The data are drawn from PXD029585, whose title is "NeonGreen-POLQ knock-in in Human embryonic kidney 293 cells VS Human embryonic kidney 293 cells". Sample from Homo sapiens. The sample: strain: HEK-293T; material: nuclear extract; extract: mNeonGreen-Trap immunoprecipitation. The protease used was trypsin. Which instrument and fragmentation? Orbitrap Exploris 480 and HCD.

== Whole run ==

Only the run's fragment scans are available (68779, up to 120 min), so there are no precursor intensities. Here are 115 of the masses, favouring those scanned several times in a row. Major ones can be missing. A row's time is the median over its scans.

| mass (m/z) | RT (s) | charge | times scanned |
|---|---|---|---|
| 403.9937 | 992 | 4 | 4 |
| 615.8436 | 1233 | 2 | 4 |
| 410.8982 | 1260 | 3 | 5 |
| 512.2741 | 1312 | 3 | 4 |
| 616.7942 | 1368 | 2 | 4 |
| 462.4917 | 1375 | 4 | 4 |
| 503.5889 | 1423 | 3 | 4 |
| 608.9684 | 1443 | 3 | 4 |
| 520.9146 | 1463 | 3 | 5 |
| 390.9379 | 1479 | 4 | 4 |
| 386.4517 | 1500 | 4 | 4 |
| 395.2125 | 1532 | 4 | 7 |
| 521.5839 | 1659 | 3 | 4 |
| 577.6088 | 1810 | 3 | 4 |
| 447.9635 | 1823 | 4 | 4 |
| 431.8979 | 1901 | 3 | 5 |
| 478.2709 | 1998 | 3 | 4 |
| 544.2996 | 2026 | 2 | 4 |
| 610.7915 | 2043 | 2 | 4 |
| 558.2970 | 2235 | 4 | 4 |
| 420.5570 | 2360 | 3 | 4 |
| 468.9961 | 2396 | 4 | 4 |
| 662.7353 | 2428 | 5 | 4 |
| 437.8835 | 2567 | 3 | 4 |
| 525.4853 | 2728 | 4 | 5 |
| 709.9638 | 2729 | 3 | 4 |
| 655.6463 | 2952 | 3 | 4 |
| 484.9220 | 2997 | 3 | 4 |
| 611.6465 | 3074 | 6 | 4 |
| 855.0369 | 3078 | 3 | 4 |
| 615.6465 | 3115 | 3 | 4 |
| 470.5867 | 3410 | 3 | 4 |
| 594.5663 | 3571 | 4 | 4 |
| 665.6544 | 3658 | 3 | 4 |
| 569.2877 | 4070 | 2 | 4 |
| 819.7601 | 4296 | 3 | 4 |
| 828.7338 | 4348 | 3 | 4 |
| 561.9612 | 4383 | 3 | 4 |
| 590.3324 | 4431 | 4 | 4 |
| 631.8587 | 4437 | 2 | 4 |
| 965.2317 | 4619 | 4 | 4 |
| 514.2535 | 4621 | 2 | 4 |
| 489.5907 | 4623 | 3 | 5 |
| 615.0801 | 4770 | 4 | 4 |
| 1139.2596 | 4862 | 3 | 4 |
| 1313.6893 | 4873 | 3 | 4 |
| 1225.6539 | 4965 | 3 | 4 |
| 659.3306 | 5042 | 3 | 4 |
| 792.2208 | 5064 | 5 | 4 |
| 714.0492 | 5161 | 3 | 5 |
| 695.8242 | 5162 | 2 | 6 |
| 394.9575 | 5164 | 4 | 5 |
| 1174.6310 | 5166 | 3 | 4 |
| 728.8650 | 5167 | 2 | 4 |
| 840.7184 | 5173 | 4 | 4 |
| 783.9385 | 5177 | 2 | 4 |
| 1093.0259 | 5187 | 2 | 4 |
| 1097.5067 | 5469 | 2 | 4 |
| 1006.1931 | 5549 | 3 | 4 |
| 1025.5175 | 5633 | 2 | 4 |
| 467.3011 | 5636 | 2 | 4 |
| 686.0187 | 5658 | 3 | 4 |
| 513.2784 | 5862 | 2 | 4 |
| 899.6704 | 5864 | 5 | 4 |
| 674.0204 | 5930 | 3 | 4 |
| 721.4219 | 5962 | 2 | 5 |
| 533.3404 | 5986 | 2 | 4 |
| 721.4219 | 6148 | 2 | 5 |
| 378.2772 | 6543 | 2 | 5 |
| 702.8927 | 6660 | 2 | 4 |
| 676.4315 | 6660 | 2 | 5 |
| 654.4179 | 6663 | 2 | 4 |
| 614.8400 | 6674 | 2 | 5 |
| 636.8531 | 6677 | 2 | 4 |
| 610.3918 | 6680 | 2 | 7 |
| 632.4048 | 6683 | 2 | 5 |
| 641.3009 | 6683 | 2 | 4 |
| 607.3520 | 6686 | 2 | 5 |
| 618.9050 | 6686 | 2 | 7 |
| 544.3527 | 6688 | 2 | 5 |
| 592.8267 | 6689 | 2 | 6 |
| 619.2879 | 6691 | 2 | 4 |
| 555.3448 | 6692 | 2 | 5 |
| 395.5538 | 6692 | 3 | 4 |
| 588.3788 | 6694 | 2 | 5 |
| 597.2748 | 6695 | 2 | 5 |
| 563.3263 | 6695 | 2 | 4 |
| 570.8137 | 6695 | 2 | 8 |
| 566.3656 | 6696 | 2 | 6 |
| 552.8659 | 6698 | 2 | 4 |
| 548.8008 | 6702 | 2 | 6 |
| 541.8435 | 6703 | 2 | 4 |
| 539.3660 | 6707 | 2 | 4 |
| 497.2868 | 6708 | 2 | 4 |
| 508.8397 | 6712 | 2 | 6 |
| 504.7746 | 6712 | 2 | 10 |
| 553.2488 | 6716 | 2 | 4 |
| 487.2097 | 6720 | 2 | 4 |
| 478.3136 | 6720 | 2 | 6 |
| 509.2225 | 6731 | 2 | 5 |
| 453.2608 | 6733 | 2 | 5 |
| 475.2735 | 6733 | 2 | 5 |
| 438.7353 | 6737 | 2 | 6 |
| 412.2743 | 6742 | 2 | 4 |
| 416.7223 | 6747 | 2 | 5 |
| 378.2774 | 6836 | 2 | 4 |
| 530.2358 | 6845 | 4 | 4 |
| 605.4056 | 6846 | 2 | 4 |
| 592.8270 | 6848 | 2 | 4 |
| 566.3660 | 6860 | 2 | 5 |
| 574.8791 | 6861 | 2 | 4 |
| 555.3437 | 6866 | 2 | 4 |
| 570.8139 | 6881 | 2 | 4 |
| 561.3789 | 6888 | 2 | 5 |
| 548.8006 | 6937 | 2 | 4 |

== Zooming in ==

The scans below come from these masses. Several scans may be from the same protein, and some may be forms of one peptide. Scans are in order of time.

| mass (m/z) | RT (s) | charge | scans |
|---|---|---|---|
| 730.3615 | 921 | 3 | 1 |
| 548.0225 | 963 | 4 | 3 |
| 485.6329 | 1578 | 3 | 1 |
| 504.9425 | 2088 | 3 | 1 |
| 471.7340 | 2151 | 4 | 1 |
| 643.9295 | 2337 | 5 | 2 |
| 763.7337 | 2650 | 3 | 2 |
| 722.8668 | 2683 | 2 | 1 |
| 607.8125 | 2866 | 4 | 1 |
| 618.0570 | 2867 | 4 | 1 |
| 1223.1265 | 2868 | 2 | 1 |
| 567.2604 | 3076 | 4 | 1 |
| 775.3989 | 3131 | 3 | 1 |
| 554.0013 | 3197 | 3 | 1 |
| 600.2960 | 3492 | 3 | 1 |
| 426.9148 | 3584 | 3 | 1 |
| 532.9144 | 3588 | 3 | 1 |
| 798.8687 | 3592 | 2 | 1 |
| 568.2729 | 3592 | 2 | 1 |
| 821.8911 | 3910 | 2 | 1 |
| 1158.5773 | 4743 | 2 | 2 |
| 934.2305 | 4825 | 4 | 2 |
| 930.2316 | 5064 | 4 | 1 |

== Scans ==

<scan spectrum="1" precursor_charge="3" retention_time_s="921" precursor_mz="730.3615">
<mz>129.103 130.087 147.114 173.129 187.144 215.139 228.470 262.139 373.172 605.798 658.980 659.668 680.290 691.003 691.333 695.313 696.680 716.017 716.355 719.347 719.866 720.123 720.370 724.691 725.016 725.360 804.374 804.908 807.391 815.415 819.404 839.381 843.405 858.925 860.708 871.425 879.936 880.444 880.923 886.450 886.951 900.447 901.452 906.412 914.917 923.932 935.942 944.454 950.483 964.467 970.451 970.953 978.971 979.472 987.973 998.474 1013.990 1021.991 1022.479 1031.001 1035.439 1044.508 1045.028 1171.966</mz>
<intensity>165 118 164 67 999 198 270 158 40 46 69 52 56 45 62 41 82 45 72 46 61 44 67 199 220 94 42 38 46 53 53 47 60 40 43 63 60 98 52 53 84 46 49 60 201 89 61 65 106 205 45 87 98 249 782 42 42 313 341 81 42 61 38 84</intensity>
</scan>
Peak labels: 147.11 -> y1+ | 262.14 -> y2+ | 815.42 -> y13++ | 879.94 -> y14++ | 944.45 -> y15++ | 987.97 -> y16++ | 658.98 -> y16+++ | 1044.51 -> y17++ | 696.68 -> y17+++ | 215.14 -> b2+ | 605.80 -> b10++ | 900.45 -> b15++ | 964.47 -> b16++ | 1021.99 -> b17++ | 129.10 -> y1-H2O+ | 130.09 -> y1-NH3+ | 373.17 -> y3-NH3+ | 871.43 -> y14-NH3++ | 935.94 -> y15-NH3++ | 978.97 -> y16-H2O++ | 979.47 -> y16-NH3++ | 187.14 -> a2+ | 724.69 -> p-NH3+++ | 880.44 -> y14++ M+1
Peptide call: TLSEETRQHQARAQYQDK
Estimated probability: 0.99
Source protein: ATPase family AAA domain-containing protein 3A (ATAD3A, Q9NVI7) (or a close relative)

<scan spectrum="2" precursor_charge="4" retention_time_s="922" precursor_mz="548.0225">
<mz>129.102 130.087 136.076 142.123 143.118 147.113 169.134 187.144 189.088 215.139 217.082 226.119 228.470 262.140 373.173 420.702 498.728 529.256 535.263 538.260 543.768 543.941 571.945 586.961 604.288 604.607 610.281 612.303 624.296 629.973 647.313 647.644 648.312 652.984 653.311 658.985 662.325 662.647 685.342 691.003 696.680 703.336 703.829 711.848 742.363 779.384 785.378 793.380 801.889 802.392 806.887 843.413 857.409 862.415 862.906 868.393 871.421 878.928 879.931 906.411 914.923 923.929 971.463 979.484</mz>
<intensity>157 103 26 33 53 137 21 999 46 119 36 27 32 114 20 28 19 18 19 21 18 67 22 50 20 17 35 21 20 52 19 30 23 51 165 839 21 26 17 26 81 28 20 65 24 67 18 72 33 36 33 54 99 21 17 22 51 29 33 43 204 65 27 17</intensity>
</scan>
The same neutral mass as scan 1, in a different charge state and at about the same time. The peaks in common include that scan's b2+, y1+, y2+, y14++, y16+++ and y17+++.
Peak labels: 147.11 -> y1+ | 262.14 -> y2+ | 543.94 -> y13+++ | 879.93 -> y14++ | 586.96 -> y14+++ | 629.97 -> y15+++ | 658.99 -> y16+++ | 696.68 -> y17+++ | 215.14 -> b2+ | 129.10 -> y1-H2O+ | 130.09 -> y1-NH3+ | 373.17 -> y3-NH3+ | 871.42 -> y14-NH3++ | 187.14 -> a2+ | 543.77 -> p-NH3++++ | 189.09 -> int. SE-CO | 217.08 -> int. SE | 136.08 -> Imm-Y
Peptide call: TLSEETRQHQARAQYQDK
Estimated probability: 0.90
Source protein: ATPase family AAA domain-containing protein 3A (ATAD3A, Q9NVI7) (or a close relative)

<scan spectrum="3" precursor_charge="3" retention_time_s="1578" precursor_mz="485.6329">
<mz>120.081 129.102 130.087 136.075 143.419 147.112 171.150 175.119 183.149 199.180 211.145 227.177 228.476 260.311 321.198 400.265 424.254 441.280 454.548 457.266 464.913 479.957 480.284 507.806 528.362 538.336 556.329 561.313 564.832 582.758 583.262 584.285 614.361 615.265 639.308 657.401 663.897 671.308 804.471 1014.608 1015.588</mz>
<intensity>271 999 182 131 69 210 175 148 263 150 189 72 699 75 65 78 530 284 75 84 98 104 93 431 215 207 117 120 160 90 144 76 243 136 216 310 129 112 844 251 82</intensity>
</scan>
Peak labels: 147.11 -> y1+ | 400.27 -> y3+ | 528.36 -> y4+ | 657.40 -> y5+ | 804.47 -> y6+ | 1014.61 -> y8+ | 507.81 -> y8++ | 564.83 -> y9++ | 614.36 -> y10++ | 663.90 -> y11++ | 441.28 -> b4+ | 538.34 -> b5+ | 129.10 -> y1-H2O+ | 130.09 -> y1-NH3+ | 211.15 -> b2-NH3+ | 424.25 -> b4-NH3+ | 479.96 -> p-NH3+++ | 561.31 -> int. FEKR | 120.08 -> Imm-F
Peptide call: KVVNPLFEKRPK
Estimated probability: 0.99
Source protein: Large ribosomal subunit protein eL8 (RPL7A, P62424)

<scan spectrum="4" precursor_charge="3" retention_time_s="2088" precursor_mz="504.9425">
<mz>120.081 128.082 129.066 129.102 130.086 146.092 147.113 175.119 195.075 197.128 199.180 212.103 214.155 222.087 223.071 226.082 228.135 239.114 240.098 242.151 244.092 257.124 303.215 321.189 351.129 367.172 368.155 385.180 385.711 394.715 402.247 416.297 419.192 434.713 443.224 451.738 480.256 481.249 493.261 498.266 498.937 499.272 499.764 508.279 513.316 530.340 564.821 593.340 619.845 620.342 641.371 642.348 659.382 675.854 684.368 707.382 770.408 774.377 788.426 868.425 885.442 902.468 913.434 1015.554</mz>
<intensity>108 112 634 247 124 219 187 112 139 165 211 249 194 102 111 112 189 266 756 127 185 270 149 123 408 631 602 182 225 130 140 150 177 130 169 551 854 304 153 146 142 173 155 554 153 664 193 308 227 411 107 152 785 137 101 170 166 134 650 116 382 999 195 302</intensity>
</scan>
Peak labels: 147.11 -> y1+ | 303.22 -> y2+ | 416.30 -> y3+ | 530.34 -> y4+ | 659.38 -> y5+ | 788.43 -> y6+ | 394.72 -> y6++ | 902.47 -> y7+ | 451.74 -> y7++ | 1015.55 -> y8+ | 508.28 -> y8++ | 564.82 -> y9++ | 257.12 -> b2+ | 385.18 -> b3+ | 498.27 -> b4+ | 129.10 -> y1-H2O+ | 130.09 -> y1-NH3+ | 513.32 -> y4-NH3+ | 641.37 -> y5-H2O+ | 321.19 -> y5-H2O++ | 770.41 -> y6-H2O+ | 385.71 -> y6-H2O++ | 885.44 -> y7-NH3+ | 443.22 -> y7-NH3++ | 499.76 -> y8-NH3++ | 619.85 -> y10-H2O++ | 620.34 -> y10-NH3++ | 684.37 -> y11-NH3++ | 239.11 -> b2-H2O+ | 240.10 -> b2-NH3+ | 367.17 -> b3-H2O+ | 368.16 -> b3-NH3+ | 480.26 -> b4-H2O+ | 593.34 -> b5-H2O+ | 707.38 -> b6-H2O+ | 498.94 -> p-H2O+++ | 214.16 -> int. QL-CO | 226.08 -> int. NE-H2O | 228.14 -> int. LN | 242.15 -> int. QL | 244.09 -> int. NE | 499.27 -> p-H2O+++ M+1
Peptide call: QQQLLNEENLRK
Estimated probability: 0.99
Source protein: ATPase family AAA domain-containing protein 3A (ATAD3A, Q9NVI7) (or a close relative)

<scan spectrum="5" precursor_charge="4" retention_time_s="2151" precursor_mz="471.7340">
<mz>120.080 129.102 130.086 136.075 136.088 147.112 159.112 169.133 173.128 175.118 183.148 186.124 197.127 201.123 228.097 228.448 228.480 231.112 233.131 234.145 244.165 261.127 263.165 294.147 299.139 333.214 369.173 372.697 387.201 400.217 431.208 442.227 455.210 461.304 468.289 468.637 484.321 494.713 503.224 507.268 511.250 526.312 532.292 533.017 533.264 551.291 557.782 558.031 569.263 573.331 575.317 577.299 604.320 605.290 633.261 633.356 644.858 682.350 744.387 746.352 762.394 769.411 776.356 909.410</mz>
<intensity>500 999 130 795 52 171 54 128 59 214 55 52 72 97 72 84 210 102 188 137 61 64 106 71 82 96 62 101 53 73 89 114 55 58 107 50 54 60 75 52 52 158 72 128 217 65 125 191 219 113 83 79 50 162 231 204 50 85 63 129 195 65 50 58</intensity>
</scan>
Peak labels: 147.11 -> y1+ | 234.15 -> y2+ | 333.21 -> y3+ | 461.30 -> y4+ | 633.36 -> y6+ | 762.39 -> y7+ | 551.29 -> b4+ | 909.41 -> b7+ | 455.21 -> b7++ | 776.36 -> b13++ | 129.10 -> y1-H2O+ | 130.09 -> y1-NH3+ | 744.39 -> y7-H2O+ | 372.70 -> y7-H2O++ | 387.20 -> b3-NH3+ | 503.22 -> b8-H2O++ | 400.22 -> int. GDKV | 120.08 -> Imm-F
Peptide call: QFKFQDDNVEGDKVSK
Estimated probability: 0.99
Source protein: Nuclear pore complex protein Nup205 (NUP205, Q92621)

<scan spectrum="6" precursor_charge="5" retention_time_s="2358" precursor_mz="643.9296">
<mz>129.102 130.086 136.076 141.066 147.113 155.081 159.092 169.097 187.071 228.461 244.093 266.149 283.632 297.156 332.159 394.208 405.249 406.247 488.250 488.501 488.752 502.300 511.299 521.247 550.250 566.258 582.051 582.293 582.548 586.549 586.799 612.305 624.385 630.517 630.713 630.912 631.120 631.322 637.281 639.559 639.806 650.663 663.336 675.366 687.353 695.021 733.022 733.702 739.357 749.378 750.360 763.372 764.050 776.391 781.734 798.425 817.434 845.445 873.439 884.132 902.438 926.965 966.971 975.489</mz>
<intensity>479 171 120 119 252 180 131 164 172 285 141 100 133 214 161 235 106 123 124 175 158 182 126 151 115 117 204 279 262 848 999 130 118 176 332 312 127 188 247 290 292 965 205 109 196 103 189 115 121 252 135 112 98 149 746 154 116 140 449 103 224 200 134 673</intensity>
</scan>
Peak labels: 147.11 -> y1+ | 406.25 -> y7++ | 798.43 -> y16++ | 926.97 -> y19++ | 975.49 -> y20++ | 650.66 -> y20+++ | 749.38 -> y23+++ | 781.73 -> y24+++ | 884.13 -> y27+++ | 187.07 -> b2+ | 244.09 -> b3+ | 566.26 -> b7+ | 873.44 -> b10+ | 129.10 -> y1-H2O+ | 130.09 -> y1-NH3+ | 966.97 -> y20-NH3++ | 266.15 -> int. PPA | 297.16 -> int. PAQ | 394.21 -> int. PPAQ | 405.25 -> int. PPPL | 502.30 -> int. PPPPL
Peptide call: GEGAGPPPPLPPAQPGAEGGGDRGLGDRPAPKDK
Estimated probability: 0.90
Source protein: ATPase family AAA domain-containing protein 3A (ATAD3A, Q9NVI7) (or a close relative)

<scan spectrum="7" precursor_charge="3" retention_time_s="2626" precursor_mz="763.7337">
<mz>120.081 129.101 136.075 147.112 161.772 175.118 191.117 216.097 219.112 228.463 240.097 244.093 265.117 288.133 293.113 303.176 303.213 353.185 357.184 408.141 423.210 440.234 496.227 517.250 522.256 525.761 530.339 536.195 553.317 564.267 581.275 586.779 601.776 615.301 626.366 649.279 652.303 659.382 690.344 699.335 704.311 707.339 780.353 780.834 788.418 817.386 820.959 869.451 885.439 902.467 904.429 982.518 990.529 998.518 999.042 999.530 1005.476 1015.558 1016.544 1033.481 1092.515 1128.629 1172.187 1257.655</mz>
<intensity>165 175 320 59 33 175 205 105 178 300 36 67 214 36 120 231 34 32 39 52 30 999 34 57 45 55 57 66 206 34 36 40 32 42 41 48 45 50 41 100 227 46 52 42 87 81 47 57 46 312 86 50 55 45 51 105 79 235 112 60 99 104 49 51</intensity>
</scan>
Relative to scan 4, the neutral mass is about 776.37 Da heavier. Recurring here: scan 4's y1+, y2+, y4+, y5+, y6+, y7+ and y8+. Moved by the same mass: that scan's b2+ to 1033.48 (b8+ here).
Peak labels: 147.11 -> y1+ | 303.21 -> y2+ | 530.34 -> y4+ | 659.38 -> y5+ | 788.42 -> y6+ | 902.47 -> y7+ | 1015.56 -> y8+ | 1128.63 -> y9+ | 820.96 -> y13++ | 999.04 -> y16++ | 293.11 -> b2+ | 408.14 -> b3+ | 536.20 -> b4+ | 649.28 -> b5+ | 1033.48 -> b8+ | 517.25 -> b8++ | 581.28 -> b9++ | 129.10 -> y1-H2O+ | 885.44 -> y7-NH3+ | 998.52 -> y8-NH3+ | 990.53 -> y16-NH3++ | 265.12 -> a2+ | 136.08 -> Imm-Y
Peptide call: YEDQLKQQQLLNEENLRK
Estimated probability: 0.99
Source protein: ATPase family AAA domain-containing protein 3A (ATAD3A, Q9NVI7) (or a close relative)

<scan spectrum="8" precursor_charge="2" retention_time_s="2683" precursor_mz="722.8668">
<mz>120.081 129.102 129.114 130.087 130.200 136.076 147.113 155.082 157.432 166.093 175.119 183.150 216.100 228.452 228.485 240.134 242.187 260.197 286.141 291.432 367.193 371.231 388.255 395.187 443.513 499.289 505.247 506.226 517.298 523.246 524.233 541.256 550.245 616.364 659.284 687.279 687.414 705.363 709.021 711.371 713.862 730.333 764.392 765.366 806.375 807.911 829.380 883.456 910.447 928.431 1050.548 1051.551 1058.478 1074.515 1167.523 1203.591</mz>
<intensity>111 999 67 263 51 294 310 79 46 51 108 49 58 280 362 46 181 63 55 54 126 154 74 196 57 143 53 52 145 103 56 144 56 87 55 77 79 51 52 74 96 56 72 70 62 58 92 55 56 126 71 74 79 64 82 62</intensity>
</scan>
Peak labels: 147.11 -> y1+ | 260.20 -> y2+ | 388.26 -> y3+ | 517.30 -> y4+ | 616.36 -> y5+ | 1050.55 -> y9+ | 242.19 -> b2+ | 395.19 -> b3+ | 928.43 -> b8+ | 129.10 -> y1-H2O+ | 130.09 -> y1-NH3+ | 371.23 -> y3-NH3+ | 499.29 -> y4-H2O+ | 1167.52 -> b10-H2O+ | 367.19 -> a3+ | 713.86 -> p-H2O++ | 136.08 -> Imm-Y | 1051.55 -> y9+ M+1
Peptide call: LKEYEAAVEQLK + an aluminium ion in place of three protons (+23.958 Da) (site open)
Estimated probability: 0.90
Source protein: ATPase family AAA domain-containing protein 3A (ATAD3A, Q9NVI7) (or a close relative)

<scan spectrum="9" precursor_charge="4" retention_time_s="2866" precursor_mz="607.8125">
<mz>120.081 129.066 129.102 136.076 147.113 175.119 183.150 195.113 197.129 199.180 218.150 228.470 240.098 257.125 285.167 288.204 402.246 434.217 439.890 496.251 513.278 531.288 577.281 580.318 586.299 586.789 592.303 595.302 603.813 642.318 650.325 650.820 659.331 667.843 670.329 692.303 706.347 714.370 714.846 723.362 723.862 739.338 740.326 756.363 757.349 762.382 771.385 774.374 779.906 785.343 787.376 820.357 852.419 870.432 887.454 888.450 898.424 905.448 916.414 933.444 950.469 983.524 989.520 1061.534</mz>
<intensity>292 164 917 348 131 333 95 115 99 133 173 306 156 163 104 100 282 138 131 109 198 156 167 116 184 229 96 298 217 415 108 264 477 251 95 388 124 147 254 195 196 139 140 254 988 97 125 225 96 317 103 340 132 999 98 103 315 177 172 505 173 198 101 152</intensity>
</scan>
Peak labels: 175.12 -> y1+ | 288.20 -> y2+ | 402.25 -> y3+ | 531.29 -> y4+ | 774.37 -> y6+ | 887.45 -> y7+ | 916.41 -> b7+ | 586.79 -> b9++ | 650.82 -> b10++ | 434.22 -> b10+++ | 714.85 -> b11++ | 771.39 -> b12++ | 513.28 -> y4-H2O+ | 642.32 -> y5-H2O+ | 756.36 -> y6-H2O+ | 757.35 -> y6-NH3+ | 870.43 -> y7-NH3+ | 983.52 -> y8-NH3+ | 762.38 -> b12-H2O++ | 257.13 -> int. QQ | 136.08 -> Imm-Y | 888.45 -> y7+ M+1
Peptide call: [-17.0265]-QRYEDQLKQQQLLNEENLR
Estimated probability: 0.99
Source protein: ATPase family AAA domain-containing protein 3A (ATAD3A, Q9NVI7) (or a close relative)

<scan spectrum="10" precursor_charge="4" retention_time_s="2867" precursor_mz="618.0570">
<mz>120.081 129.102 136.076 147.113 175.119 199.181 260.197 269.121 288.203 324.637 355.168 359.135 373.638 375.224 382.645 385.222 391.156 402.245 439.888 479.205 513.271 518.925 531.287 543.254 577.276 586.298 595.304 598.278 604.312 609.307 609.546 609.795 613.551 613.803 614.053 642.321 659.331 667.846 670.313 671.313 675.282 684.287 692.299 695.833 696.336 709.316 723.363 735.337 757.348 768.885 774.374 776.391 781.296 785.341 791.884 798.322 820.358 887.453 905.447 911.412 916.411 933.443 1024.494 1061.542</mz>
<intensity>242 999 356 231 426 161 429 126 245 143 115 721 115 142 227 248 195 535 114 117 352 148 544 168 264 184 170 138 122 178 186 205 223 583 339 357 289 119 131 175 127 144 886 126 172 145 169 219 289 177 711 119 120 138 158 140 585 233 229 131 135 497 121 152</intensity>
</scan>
Peak labels: none
Peptide call: unknown

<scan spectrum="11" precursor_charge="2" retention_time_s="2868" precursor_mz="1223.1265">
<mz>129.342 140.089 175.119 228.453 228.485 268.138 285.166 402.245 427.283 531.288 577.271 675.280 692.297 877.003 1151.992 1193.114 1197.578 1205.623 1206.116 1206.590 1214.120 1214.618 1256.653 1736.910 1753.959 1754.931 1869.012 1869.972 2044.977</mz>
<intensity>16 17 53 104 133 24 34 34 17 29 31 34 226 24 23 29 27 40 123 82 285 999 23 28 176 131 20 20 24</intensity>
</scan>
Relative to scan 9, the neutral mass is about 17.02 Da heavier. Recurring here: scan 9's y1+, y3+ and y4+.
Peak labels: 175.12 -> y1+ | 402.25 -> y3+ | 531.29 -> y4+ | 1256.65 -> y10+ | 1753.96 -> y14+ | 285.17 -> b2+ | 577.27 -> b4+ | 692.30 -> b5+ | 1736.91 -> y14-NH3+ | 268.14 -> b2-NH3+ | 675.28 -> b5-NH3+ | 1214.12 -> p-H2O++ | 1214.62 -> p-NH3++
Peptide call: QRYEDQLKQQQLLNEENLR
Estimated probability: 0.90
Source protein: ATPase family AAA domain-containing protein 3A (ATAD3A, Q9NVI7) (or a close relative)

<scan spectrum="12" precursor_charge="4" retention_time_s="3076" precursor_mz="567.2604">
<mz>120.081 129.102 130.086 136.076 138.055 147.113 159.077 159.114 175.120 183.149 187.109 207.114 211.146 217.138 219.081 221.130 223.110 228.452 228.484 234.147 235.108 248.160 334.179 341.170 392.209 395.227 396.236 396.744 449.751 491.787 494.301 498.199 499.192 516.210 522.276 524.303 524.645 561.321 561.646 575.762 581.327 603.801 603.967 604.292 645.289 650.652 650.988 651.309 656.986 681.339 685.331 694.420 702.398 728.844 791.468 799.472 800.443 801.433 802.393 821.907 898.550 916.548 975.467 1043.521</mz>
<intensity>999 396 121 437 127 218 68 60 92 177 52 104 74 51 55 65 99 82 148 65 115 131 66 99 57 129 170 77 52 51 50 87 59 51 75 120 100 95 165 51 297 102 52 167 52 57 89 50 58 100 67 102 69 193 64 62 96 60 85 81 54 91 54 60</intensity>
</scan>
Peak labels: 147.11 -> y1+ | 234.15 -> y2+ | 1043.52 -> y9+ | 522.28 -> y9++ | 603.80 -> y10++ | 685.33 -> y11++ | 728.84 -> y12++ | 802.39 -> y13++ | 516.21 -> b5+ | 645.29 -> b16+++ | 129.10 -> y1-H2O+ | 130.09 -> y1-NH3+ | 498.20 -> b5-H2O+ | 120.08 -> Imm-F | 136.08 -> Imm-Y
Peptide call: QSANDFFSYYDSHRQSVSK
Estimated probability: 0.90
Source protein: Nuclear pore complex protein Nup205 (NUP205, Q92621)

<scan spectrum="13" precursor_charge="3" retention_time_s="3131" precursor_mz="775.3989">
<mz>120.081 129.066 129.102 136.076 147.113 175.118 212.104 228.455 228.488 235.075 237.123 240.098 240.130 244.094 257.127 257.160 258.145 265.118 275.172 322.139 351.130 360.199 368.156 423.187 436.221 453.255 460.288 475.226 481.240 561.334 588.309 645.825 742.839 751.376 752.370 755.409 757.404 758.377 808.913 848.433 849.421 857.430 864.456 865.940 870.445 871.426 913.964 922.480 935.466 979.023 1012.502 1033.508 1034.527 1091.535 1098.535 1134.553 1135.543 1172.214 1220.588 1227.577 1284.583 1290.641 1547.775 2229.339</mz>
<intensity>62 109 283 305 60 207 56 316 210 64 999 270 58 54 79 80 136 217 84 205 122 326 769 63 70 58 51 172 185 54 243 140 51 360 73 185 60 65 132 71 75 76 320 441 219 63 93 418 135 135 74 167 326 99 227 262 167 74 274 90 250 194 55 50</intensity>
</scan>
Peak labels: 147.11 -> y1+ | 275.17 -> y2+ | 808.91 -> y13++ | 865.94 -> y14++ | 922.48 -> y15++ | 979.02 -> y16++ | 240.10 -> b2+ | 368.16 -> b3+ | 481.24 -> b4+ | 129.10 -> y1-H2O+ | 257.16 -> y2-H2O+ | 258.15 -> y2-NH3+ | 857.43 -> y14-NH3++ | 913.96 -> y15-NH3++ | 351.13 -> b3-NH3+ | 212.10 -> a2+
Peptide call: [-17.0265]-QQQLLNEENLRKQEESVQK
Estimated probability: 0.90
Source protein: ATPase family AAA domain-containing protein 3A (ATAD3A, Q9NVI7) (or a close relative)
Probable co-eluting peptide: TYGESM[+15.9949]LYLDGQR/2 at m/z 774.85, with 175.12 -> y1+ | 265.12 -> b2+ | 322.14 -> b3+ | 360.20 -> y3+ | 475.23 -> y4+ | 588.31 -> y5+ | 751.38 -> y6+ | 864.46 -> y7+ | 1227.58 -> y10+ | 1284.58 -> y11+

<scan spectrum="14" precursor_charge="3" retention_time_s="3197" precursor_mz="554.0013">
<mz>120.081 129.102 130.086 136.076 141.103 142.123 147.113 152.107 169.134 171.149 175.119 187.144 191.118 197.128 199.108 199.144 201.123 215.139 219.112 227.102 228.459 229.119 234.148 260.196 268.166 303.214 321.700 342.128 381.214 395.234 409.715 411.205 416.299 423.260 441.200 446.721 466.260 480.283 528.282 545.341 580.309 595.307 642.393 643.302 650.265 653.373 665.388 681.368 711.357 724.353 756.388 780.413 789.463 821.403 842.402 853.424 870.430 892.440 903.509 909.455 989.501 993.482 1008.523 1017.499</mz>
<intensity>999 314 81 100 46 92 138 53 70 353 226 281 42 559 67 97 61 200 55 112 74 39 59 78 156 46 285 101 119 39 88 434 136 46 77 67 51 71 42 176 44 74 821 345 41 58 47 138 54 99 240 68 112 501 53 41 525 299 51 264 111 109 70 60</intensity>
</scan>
Peak labels: 147.11 -> y1+ | 260.20 -> y2+ | 187.14 -> y3++ | 681.37 -> b6+ | 409.72 -> b7++ | 466.26 -> b8++ | 580.31 -> b10++ | 129.10 -> y1-H2O+ | 130.09 -> y1-NH3+ | 653.37 -> a6+
Peptide call: RQPEAVHLLDKILK
Estimated probability: 0.90
Source protein: Nuclear pore complex protein Nup205 (NUP205, Q92621)
Probable co-eluting peptide: LTAPEDVFSK/2 at m/z 553.79, with 215.14 -> b2+ | 381.21 -> y3+ | 480.28 -> y4+ | 595.31 -> y5+ | 724.35 -> y6+ | 821.40 -> y7+ | 892.44 -> y8+ | 993.48 -> y9+

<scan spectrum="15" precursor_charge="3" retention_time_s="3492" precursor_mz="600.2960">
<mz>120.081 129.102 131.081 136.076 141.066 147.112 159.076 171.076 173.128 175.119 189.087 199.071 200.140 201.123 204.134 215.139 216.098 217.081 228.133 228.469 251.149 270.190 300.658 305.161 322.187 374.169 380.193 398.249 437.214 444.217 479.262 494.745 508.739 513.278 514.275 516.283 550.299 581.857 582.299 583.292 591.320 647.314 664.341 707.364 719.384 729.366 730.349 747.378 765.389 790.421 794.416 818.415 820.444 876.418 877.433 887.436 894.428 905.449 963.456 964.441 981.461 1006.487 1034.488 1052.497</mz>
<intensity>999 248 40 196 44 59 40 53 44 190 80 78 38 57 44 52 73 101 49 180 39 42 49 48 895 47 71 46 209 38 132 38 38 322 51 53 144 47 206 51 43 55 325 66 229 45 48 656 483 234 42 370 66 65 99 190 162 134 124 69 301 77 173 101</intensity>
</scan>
Peak labels: 175.12 -> y1+ | 322.19 -> y2+ | 437.21 -> y3+ | 550.30 -> y4+ | 664.34 -> y5+ | 765.39 -> y6+ | 894.43 -> y7+ | 981.46 -> y8+ | 1052.50 -> y9+ | 270.19 -> b2+ | 398.25 -> b3+ | 513.28 -> b4+ | 300.66 -> b5++ | 747.38 -> b6+ | 818.42 -> b7+ | 905.45 -> b8+ | 1034.49 -> b9+ | 305.16 -> y2-NH3+ | 647.31 -> y5-NH3+ | 876.42 -> y7-H2O+ | 963.46 -> y8-H2O+ | 964.44 -> y8-NH3+ | 582.30 -> b5-H2O+ | 729.37 -> b6-H2O+ | 730.35 -> b6-NH3+ | 887.44 -> b8-H2O+ | 444.22 -> b8-H2O++ | 508.74 -> b9-H2O++ | 719.38 -> a6+ | 790.42 -> a7+ | 1006.49 -> a9+ | 131.08 -> int. AS-CO | 141.07 -> int. AS-H2O | 159.08 -> int. AS | 189.09 -> int. SE-CO | 199.07 -> int. SE-H2O | 200.14 -> int. NL-CO | 216.10 -> int. TN | 217.08 -> int. SE | 228.13 -> int. NL | 120.08 -> Imm-F
Peptide call: RLQDSFASETNLDFR
Estimated probability: 0.99
Source protein: Nuclear pore complex protein Nup205 (NUP205, Q92621)

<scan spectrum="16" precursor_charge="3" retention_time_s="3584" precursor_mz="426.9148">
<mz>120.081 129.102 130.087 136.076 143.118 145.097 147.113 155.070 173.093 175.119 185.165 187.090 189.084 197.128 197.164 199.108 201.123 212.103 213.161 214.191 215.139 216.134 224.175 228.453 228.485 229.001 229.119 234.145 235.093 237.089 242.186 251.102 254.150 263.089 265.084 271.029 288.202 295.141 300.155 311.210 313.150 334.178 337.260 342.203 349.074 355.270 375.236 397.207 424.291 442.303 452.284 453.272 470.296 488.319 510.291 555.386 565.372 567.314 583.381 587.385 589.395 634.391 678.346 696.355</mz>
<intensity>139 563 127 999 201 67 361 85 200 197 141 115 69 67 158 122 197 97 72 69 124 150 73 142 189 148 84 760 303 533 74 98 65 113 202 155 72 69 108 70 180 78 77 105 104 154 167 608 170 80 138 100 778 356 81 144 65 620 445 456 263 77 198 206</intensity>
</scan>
Peak labels: 147.11 -> y1+ | 234.15 -> y2+ | 397.21 -> y3+ | 199.11 -> y3++ | 510.29 -> y4+ | 567.31 -> y5+ | 696.36 -> y6+ | 242.19 -> b2+ | 355.27 -> b3+ | 470.30 -> b4+ | 583.38 -> b5+ | 129.10 -> y1-H2O+ | 130.09 -> y1-NH3+ | 216.13 -> y2-H2O+ | 678.35 -> y6-H2O+ | 224.18 -> b2-H2O+ | 337.26 -> b3-H2O+ | 452.28 -> b4-H2O+ | 453.27 -> b4-NH3+ | 565.37 -> b5-H2O+ | 214.19 -> a2+ | 442.30 -> a4+ | 555.39 -> a5+ | 201.12 -> int. LD-CO | 229.12 -> int. LD | 251.10 -> int. YS | 300.16 -> int. IEG | 334.18 -> int. GLY | 342.20 -> int. LLD | 136.08 -> Imm-Y
Peptide call: KLLDIEGLYSK
Estimated probability: 0.99
Source protein: Nuclear pore complex protein Nup205 (NUP205, Q92621)

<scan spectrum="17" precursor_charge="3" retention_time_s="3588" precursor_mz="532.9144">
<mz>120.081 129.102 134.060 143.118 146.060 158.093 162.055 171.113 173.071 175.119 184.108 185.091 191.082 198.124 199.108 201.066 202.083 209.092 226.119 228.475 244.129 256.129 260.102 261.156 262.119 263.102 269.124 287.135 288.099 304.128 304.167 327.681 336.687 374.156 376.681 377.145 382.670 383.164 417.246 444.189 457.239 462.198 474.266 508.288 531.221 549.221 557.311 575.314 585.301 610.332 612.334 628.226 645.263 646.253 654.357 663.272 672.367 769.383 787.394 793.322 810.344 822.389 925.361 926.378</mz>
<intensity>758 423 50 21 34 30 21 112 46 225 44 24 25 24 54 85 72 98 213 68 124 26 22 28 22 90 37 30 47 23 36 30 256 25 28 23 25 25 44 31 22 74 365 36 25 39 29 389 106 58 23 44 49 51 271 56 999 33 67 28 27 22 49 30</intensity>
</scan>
Peak labels: 175.12 -> y1+ | 417.25 -> y3+ | 474.27 -> y4+ | 575.31 -> y5+ | 672.37 -> y6+ | 336.69 -> y6++ | 787.39 -> y7+ | 244.13 -> b2+ | 462.20 -> b3+ | 663.27 -> b5+ | 810.34 -> b6+ | 925.36 -> b7+ | 158.09 -> y1-NH3+ | 287.14 -> y2-NH3+ | 457.24 -> y4-NH3+ | 654.36 -> y6-H2O+ | 327.68 -> y6-H2O++ | 769.38 -> y7-H2O+ | 226.12 -> b2-H2O+ | 444.19 -> b3-H2O+ | 531.22 -> b4-H2O+ | 645.26 -> b5-H2O+ | 646.25 -> b5-NH3+ | 143.12 -> int. GL-CO | 171.11 -> int. GL | 199.11 -> int. PT | 202.08 -> int. SN | 256.13 -> int. PTG | 262.12 -> int. NF | 263.10 -> int. FD | 377.15 -> int. NFD | 120.08 -> Imm-F
Peptide call: DKW[+31.9898]SNFDPTGLER
Estimated probability: 0.90
Source protein: ATPase family AAA domain-containing protein 3A (ATAD3A, Q9NVI7) (or a close relative)

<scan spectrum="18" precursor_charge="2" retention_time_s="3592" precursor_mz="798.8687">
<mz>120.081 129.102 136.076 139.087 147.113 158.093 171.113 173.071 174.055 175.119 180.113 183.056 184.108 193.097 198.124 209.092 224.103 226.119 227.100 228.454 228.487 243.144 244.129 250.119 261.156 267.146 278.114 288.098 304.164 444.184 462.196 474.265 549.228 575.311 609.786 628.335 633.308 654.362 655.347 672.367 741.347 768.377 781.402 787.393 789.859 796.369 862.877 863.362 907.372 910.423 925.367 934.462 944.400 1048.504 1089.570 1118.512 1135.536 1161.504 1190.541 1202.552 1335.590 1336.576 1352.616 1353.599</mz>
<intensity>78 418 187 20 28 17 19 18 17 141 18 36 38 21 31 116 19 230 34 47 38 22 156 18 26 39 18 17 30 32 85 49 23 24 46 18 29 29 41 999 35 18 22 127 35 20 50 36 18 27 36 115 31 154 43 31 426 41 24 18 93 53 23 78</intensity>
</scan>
Same neutral mass as scan 17, in a different charge state and at about the same time. Recurring here: scan 17's b2+, b3+, b7+, y1+, y4+, y5+, y6+ and y7+.
Peak labels: 175.12 -> y1+ | 304.16 -> y2+ | 474.27 -> y4+ | 575.31 -> y5+ | 672.37 -> y6+ | 787.39 -> y7+ | 934.46 -> y8+ | 1048.50 -> y9+ | 1135.54 -> y10+ | 1353.60 -> y11+ | 741.35 -> y12++ | 244.13 -> b2+ | 462.20 -> b3+ | 549.23 -> b4+ | 925.37 -> b7+ | 158.09 -> y1-NH3+ | 654.36 -> y6-H2O+ | 655.35 -> y6-NH3+ | 1118.51 -> y10-NH3+ | 1335.59 -> y11-H2O+ | 1336.58 -> y11-NH3+ | 226.12 -> b2-H2O+ | 227.10 -> b2-NH3+ | 444.18 -> b3-H2O+ | 789.86 -> p-H2O++ | 171.11 -> int. GL | 120.08 -> Imm-F
Peptide call: DKW[+31.9898]SNFDPTGLER
Estimated probability: 0.90
Source protein: ATPase family AAA domain-containing protein 3A (ATAD3A, Q9NVI7) (or a close relative)

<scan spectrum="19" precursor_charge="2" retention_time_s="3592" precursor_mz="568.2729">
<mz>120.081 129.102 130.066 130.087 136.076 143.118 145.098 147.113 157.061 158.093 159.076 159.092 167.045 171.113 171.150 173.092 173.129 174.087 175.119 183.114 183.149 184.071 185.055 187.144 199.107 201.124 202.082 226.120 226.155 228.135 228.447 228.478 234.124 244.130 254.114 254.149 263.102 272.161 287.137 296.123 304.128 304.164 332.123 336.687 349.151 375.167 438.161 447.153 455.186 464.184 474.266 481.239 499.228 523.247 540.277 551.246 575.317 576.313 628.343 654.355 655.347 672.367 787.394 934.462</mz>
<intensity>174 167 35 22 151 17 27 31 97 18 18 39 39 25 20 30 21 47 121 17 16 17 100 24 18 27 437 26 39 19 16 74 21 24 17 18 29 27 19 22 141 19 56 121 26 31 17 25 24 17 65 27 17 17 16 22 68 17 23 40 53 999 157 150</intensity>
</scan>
Relative to scan 17, the neutral mass is about 461.19 Da lighter. Shared peaks include scan 17's y1+, y4+, y5+, y6+, y6++ and y7+. Shifted by that mass: scan 17's b5+ to 202.08 (b2+ here), b6+ to 349.15 (b3+ here).
Peak labels: 175.12 -> y1+ | 304.16 -> y2+ | 474.27 -> y4+ | 575.32 -> y5+ | 672.37 -> y6+ | 336.69 -> y6++ | 787.39 -> y7+ | 934.46 -> y8+ | 202.08 -> b2+ | 349.15 -> b3+ | 158.09 -> y1-NH3+ | 287.14 -> y2-NH3+ | 654.36 -> y6-H2O+ | 655.35 -> y6-NH3+ | 184.07 -> b2-H2O+ | 185.06 -> b2-NH3+ | 332.12 -> b3-NH3+ | 447.15 -> b4-NH3+ | 174.09 -> a2+ | 143.12 -> int. GL-CO | 159.08 -> int. TG | 171.11 -> int. GL | 199.11 -> int. PT | 254.15 -> int. TGL-H2O | 263.10 -> int. FD | 272.16 -> int. TGL | 120.08 -> Imm-F
Peptide call: SNFDPTGLER
Estimated probability: 0.99
Source protein: ATPase family AAA domain-containing protein 3A (ATAD3A, Q9NVI7) (or a close relative)

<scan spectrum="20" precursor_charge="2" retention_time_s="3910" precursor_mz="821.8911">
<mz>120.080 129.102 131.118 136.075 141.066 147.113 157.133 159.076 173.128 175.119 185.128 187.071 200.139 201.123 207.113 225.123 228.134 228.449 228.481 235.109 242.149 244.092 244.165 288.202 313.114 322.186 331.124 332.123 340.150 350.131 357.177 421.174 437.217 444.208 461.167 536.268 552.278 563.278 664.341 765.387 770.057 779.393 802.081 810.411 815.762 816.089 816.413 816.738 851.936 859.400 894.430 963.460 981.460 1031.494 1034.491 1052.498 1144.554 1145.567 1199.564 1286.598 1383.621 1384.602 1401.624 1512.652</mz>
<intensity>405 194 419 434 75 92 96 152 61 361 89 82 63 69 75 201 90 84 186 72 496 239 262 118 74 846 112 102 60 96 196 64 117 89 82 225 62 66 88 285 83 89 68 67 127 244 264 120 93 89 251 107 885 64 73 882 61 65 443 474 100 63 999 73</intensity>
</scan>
Against scan 15, the neutral mass is about 156.10 Da lighter. Shared peaks include scan 15's y1+, y2+, y3+, y5+, y6+, y7+, y8+ and y9+. Shifted by that mass: that scan's b3+ to 242.15 (b2+ here), b4+ to 357.18 (b3+ here).
Peak labels: 175.12 -> y1+ | 322.19 -> y2+ | 437.22 -> y3+ | 664.34 -> y5+ | 765.39 -> y6+ | 894.43 -> y7+ | 981.46 -> y8+ | 1052.50 -> y9+ | 1199.56 -> y10+ | 1286.60 -> y11+ | 1401.62 -> y12+ | 242.15 -> b2+ | 357.18 -> b3+ | 444.21 -> b4+ | 963.46 -> y8-H2O+ | 1034.49 -> y9-H2O+ | 1383.62 -> y12-H2O+ | 1384.60 -> y12-NH3+ | 1512.65 -> y13-NH3+ | 225.12 -> b2-NH3+ | 340.15 -> b3-NH3+ | 141.07 -> int. AS-H2O | 159.08 -> int. AS | 200.14 -> int. NL-CO | 207.11 -> int. SF-CO | 228.13 -> int. NL | 235.11 -> int. SF | 244.09 -> int. QD | 313.11 -> int. QDS-H2O | 331.12 -> int. QDS | 332.12 -> int. DSF-H2O | 350.13 -> int. DSF | 421.17 -> int. DSFA | 120.08 -> Imm-F
Peptide call: LQDSFASETNLDFR
Estimated probability: 0.99
Source protein: Nuclear pore complex protein Nup205 (NUP205, Q92621)

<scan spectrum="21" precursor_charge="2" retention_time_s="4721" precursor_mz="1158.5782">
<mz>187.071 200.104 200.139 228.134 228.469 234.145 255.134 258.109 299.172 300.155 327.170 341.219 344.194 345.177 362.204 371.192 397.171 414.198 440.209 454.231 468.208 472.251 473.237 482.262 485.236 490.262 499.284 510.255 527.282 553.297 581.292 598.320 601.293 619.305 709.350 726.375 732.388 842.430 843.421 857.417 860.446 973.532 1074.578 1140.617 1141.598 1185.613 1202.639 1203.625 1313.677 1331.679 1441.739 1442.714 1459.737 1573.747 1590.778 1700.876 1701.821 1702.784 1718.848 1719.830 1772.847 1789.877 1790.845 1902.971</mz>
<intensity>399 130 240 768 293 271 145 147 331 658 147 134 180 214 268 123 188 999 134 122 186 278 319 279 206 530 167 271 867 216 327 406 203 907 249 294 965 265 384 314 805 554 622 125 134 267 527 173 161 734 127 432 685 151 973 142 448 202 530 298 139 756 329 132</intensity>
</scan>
Peak labels: 234.15 -> y2+ | 362.20 -> y3+ | 490.26 -> y4+ | 619.31 -> y5+ | 732.39 -> y6+ | 860.45 -> y7+ | 973.53 -> y8+ | 1074.58 -> y9+ | 1202.64 -> y10+ | 1331.68 -> y11+ | 1459.74 -> y12+ | 1590.78 -> y13+ | 1718.85 -> y14+ | 1789.88 -> y15+ | 1902.97 -> y16+ | 187.07 -> b2+ | 300.16 -> b3+ | 414.20 -> b4+ | 527.28 -> b5+ | 598.32 -> b6+ | 726.38 -> b7+ | 857.42 -> b8+ | 344.19 -> y3-H2O+ | 345.18 -> y3-NH3+ | 472.25 -> y4-H2O+ | 473.24 -> y4-NH3+ | 601.29 -> y5-H2O+ | 842.43 -> y7-H2O+ | 843.42 -> y7-NH3+ | 1185.61 -> y10-NH3+ | 1313.68 -> y11-H2O+ | 1441.74 -> y12-H2O+ | 1442.71 -> y12-NH3+ | 1573.75 -> y13-NH3+ | 1701.82 -> y14-NH3+ | 1772.85 -> y15-NH3+ | 397.17 -> b4-NH3+ | 510.26 -> b5-NH3+ | 581.29 -> b6-NH3+ | 709.35 -> b7-NH3+ | 499.28 -> a5+ | 200.10 -> int. AQ | 200.14 -> int. LN-CO | 228.13 -> int. LN | 258.11 -> int. QE | 299.17 -> int. ALN | 341.22 -> int. LNL | 371.19 -> int. QLE
Peptide call: DALNLAQMQEQTLQLEQQSK
Estimated probability: 0.99
Source protein: ATPase family AAA domain-containing protein 3A (ATAD3A, Q9NVI7) (or a close relative)

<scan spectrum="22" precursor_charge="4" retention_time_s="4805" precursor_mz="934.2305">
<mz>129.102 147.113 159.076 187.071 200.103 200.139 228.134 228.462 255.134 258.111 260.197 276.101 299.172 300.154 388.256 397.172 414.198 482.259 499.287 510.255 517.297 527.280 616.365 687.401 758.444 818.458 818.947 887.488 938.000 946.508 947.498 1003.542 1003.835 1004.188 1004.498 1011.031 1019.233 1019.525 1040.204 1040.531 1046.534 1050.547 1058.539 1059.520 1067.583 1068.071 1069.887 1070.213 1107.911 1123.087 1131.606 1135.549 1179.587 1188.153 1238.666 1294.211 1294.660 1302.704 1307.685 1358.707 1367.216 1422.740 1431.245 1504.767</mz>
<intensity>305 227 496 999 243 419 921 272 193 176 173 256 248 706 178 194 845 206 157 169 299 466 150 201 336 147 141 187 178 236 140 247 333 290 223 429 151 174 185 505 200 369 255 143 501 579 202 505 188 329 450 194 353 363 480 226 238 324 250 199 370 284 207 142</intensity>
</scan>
Compared with scan 21, the neutral mass is about 1417.75 Da heavier. Shared peaks include scan 21's b2+, b3+, b4+ and b5+.
Peak labels: 147.11 -> y1+ | 260.20 -> y2+ | 388.26 -> y3+ | 517.30 -> y4+ | 616.37 -> y5+ | 687.40 -> y6+ | 758.44 -> y7+ | 887.49 -> y8+ | 1050.55 -> y9+ | 1179.59 -> y10+ | 1307.69 -> y11+ | 818.46 -> y14++ | 946.51 -> y16++ | 1011.03 -> y17++ | 1067.58 -> y18++ | 1131.61 -> y19++ | 1188.15 -> y20++ | 1238.67 -> y21++ | 1302.70 -> y22++ | 1367.22 -> y23++ | 1431.25 -> y24++ | 1504.77 -> y25++ | 1069.89 -> y27+++ | 187.07 -> b2+ | 300.15 -> b3+ | 414.20 -> b4+ | 527.28 -> b5+ | 129.10 -> y1-H2O+ | 499.29 -> y4-H2O+ | 938.00 -> y16-NH3++ | 1123.09 -> y19-NH3++ | 1358.71 -> y23-NH3++ | 1422.74 -> y24-NH3++ | 397.17 -> b4-NH3+ | 510.26 -> b5-NH3+ | 159.08 -> a2+ | 200.10 -> int. AQ | 200.14 -> int. LN-CO | 228.13 -> int. LN | 258.11 -> int. QE | 276.10 -> int. QM[+15.9949] | 299.17 -> int. ALN | 1070.21 -> y27+++ M+1
Peptide call: DALNLAQM[+15.9949]QEQTLQLEQQSKLKEYEAAVEQLK
Estimated probability: 0.99
Source protein: ATPase family AAA domain-containing protein 3A (ATAD3A, Q9NVI7)

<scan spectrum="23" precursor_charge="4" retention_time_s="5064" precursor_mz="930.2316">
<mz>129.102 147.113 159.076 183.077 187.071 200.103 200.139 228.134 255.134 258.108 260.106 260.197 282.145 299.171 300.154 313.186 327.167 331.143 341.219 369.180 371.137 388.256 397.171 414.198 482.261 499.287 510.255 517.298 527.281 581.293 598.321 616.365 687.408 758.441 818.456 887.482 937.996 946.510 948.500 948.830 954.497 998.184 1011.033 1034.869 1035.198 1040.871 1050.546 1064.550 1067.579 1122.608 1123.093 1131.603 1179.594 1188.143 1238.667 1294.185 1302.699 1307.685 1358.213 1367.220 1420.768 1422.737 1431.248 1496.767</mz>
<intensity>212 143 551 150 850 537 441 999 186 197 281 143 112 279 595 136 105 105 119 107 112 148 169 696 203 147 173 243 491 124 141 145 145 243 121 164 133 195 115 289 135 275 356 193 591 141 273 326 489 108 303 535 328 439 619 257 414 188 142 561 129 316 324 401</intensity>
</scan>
Relative to scan 22, the neutral mass is about 16.00 Da lighter. Recurring here: that scan's y17++, y18++, y19++, y20++, y21++, y22++, y23++ and y24++. Moved by the same mass, divided by the ion's charge: scan 22's y25++ to 1496.77, y27+++ to 1064.55.
Peak labels: 147.11 -> y1+ | 260.20 -> y2+ | 388.26 -> y3+ | 517.30 -> y4+ | 616.37 -> y5+ | 687.41 -> y6+ | 758.44 -> y7+ | 887.48 -> y8+ | 1050.55 -> y9+ | 1179.59 -> y10+ | 1307.69 -> y11+ | 1420.77 -> y12+ | 818.46 -> y14++ | 946.51 -> y16++ | 1011.03 -> y17++ | 1067.58 -> y18++ | 1131.60 -> y19++ | 1188.14 -> y20++ | 1238.67 -> y21++ | 1302.70 -> y22++ | 1367.22 -> y23++ | 1431.25 -> y24++ | 954.50 -> y24+++ | 1496.77 -> y25++ | 998.18 -> y25+++ | 1040.87 -> y26+++ | 1064.55 -> y27+++ | 187.07 -> b2+ | 300.15 -> b3+ | 414.20 -> b4+ | 527.28 -> b5+ | 598.32 -> b6+ | 129.10 -> y1-H2O+ | 499.29 -> y4-H2O+ | 938.00 -> y16-NH3++ | 1122.61 -> y19-H2O++ | 1123.09 -> y19-NH3++ | 1294.19 -> y22-NH3++ | 1358.21 -> y23-H2O++ | 1422.74 -> y24-NH3++ | 282.15 -> b3-H2O+ | 397.17 -> b4-NH3+ | 510.26 -> b5-NH3+ | 581.29 -> b6-NH3+ | 159.08 -> a2+ | 200.10 -> int. AQ | 200.14 -> int. LN-CO | 228.13 -> int. LN | 258.11 -> int. QE | 260.11 -> int. QM | 299.17 -> int. ALN | 313.19 -> int. LAQ | 331.14 -> int. AQM | 341.22 -> int. LNL
Peptide call: DALNLAQMQEQTLQLEQQSKLKEYEAAVEQLK
Estimated probability: 0.99
Source protein: ATPase family AAA domain-containing protein 3A (ATAD3A, Q9NVI7)

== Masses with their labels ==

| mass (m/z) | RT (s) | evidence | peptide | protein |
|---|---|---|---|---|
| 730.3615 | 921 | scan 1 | TLSEETRQHQARAQYQDK | ATAD3A (or a close relative) |
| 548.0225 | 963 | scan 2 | TLSEETRQHQARAQYQDK | ATAD3A (or a close relative) |
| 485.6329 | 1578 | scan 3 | KVVNPLFEKRPK | RPL7A |
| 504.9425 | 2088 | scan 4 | QQQLLNEENLRK | ATAD3A (or a close relative) |
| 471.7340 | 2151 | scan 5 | QFKFQDDNVEGDKVSK | NUP205 |
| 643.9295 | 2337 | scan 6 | GEGAGPPPPLPPAQPGAEGGGDRGLGDRPAPKDK | ATAD3A (or a close relative) |
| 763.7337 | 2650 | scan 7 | YEDQLKQQQLLNEENLRK | ATAD3A (or a close relative) |
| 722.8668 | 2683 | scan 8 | LKEYEAAVEQLK with an aluminium ion in place of three protons (+23.958 Da); the site is not settled | ATAD3A (or a close relative) |
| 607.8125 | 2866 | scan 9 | [-17.0265]-QRYEDQLKQQQLLNEENLR | ATAD3A (or a close relative) |
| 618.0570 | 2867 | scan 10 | no label | - |
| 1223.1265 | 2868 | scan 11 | QRYEDQLKQQQLLNEENLR | ATAD3A (or a close relative) |
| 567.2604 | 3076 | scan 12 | QSANDFFSYYDSHRQSVSK | NUP205 |
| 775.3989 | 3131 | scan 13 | [-17.0265]-QQQLLNEENLRKQEESVQK | ATAD3A (or a close relative) |
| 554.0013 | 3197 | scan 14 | RQPEAVHLLDKILK | NUP205 |
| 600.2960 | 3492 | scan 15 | RLQDSFASETNLDFR | NUP205 |
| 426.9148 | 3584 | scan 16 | KLLDIEGLYSK | NUP205 |
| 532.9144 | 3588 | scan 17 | DKW[+31.9898]SNFDPTGLER | ATAD3A (or a close relative) |
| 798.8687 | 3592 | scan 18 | DKW[+31.9898]SNFDPTGLER | ATAD3A (or a close relative) |
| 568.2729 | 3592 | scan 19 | SNFDPTGLER | ATAD3A (or a close relative) |
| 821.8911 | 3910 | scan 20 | LQDSFASETNLDFR | NUP205 |
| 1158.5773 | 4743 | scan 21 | DALNLAQMQEQTLQLEQQSK | ATAD3A (or a close relative) |
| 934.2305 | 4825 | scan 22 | DALNLAQM[+15.9949]QEQTLQLEQQSKLKEYEAAVEQLK | ATAD3A |
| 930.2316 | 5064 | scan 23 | DALNLAQMQEQTLQLEQQSKLKEYEAAVEQLK | ATAD3A |

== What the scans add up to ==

- Scans 1, 2, 4, 6, 7, 8, 9, 11, 13, 17, 18, 19, 21, 22 and 23: 11 peptides of ATPase family AAA domain-containing protein 3A (ATAD3A, Q9NVI7). These scans cover residues 13-57, 73-104, 118-135 and 139-165 of its 586 residues. 10 of the peptides could also come from a close relative.
- Scans 5, 12, 14, 15, 16 and 20: 6 peptides of Nuclear pore complex protein Nup205 (NUP205, Q92621). These scans cover residues 31-44, 1730-1745, 1821-1839, 1935-1949 and 1978-1988 of its 2012 residues.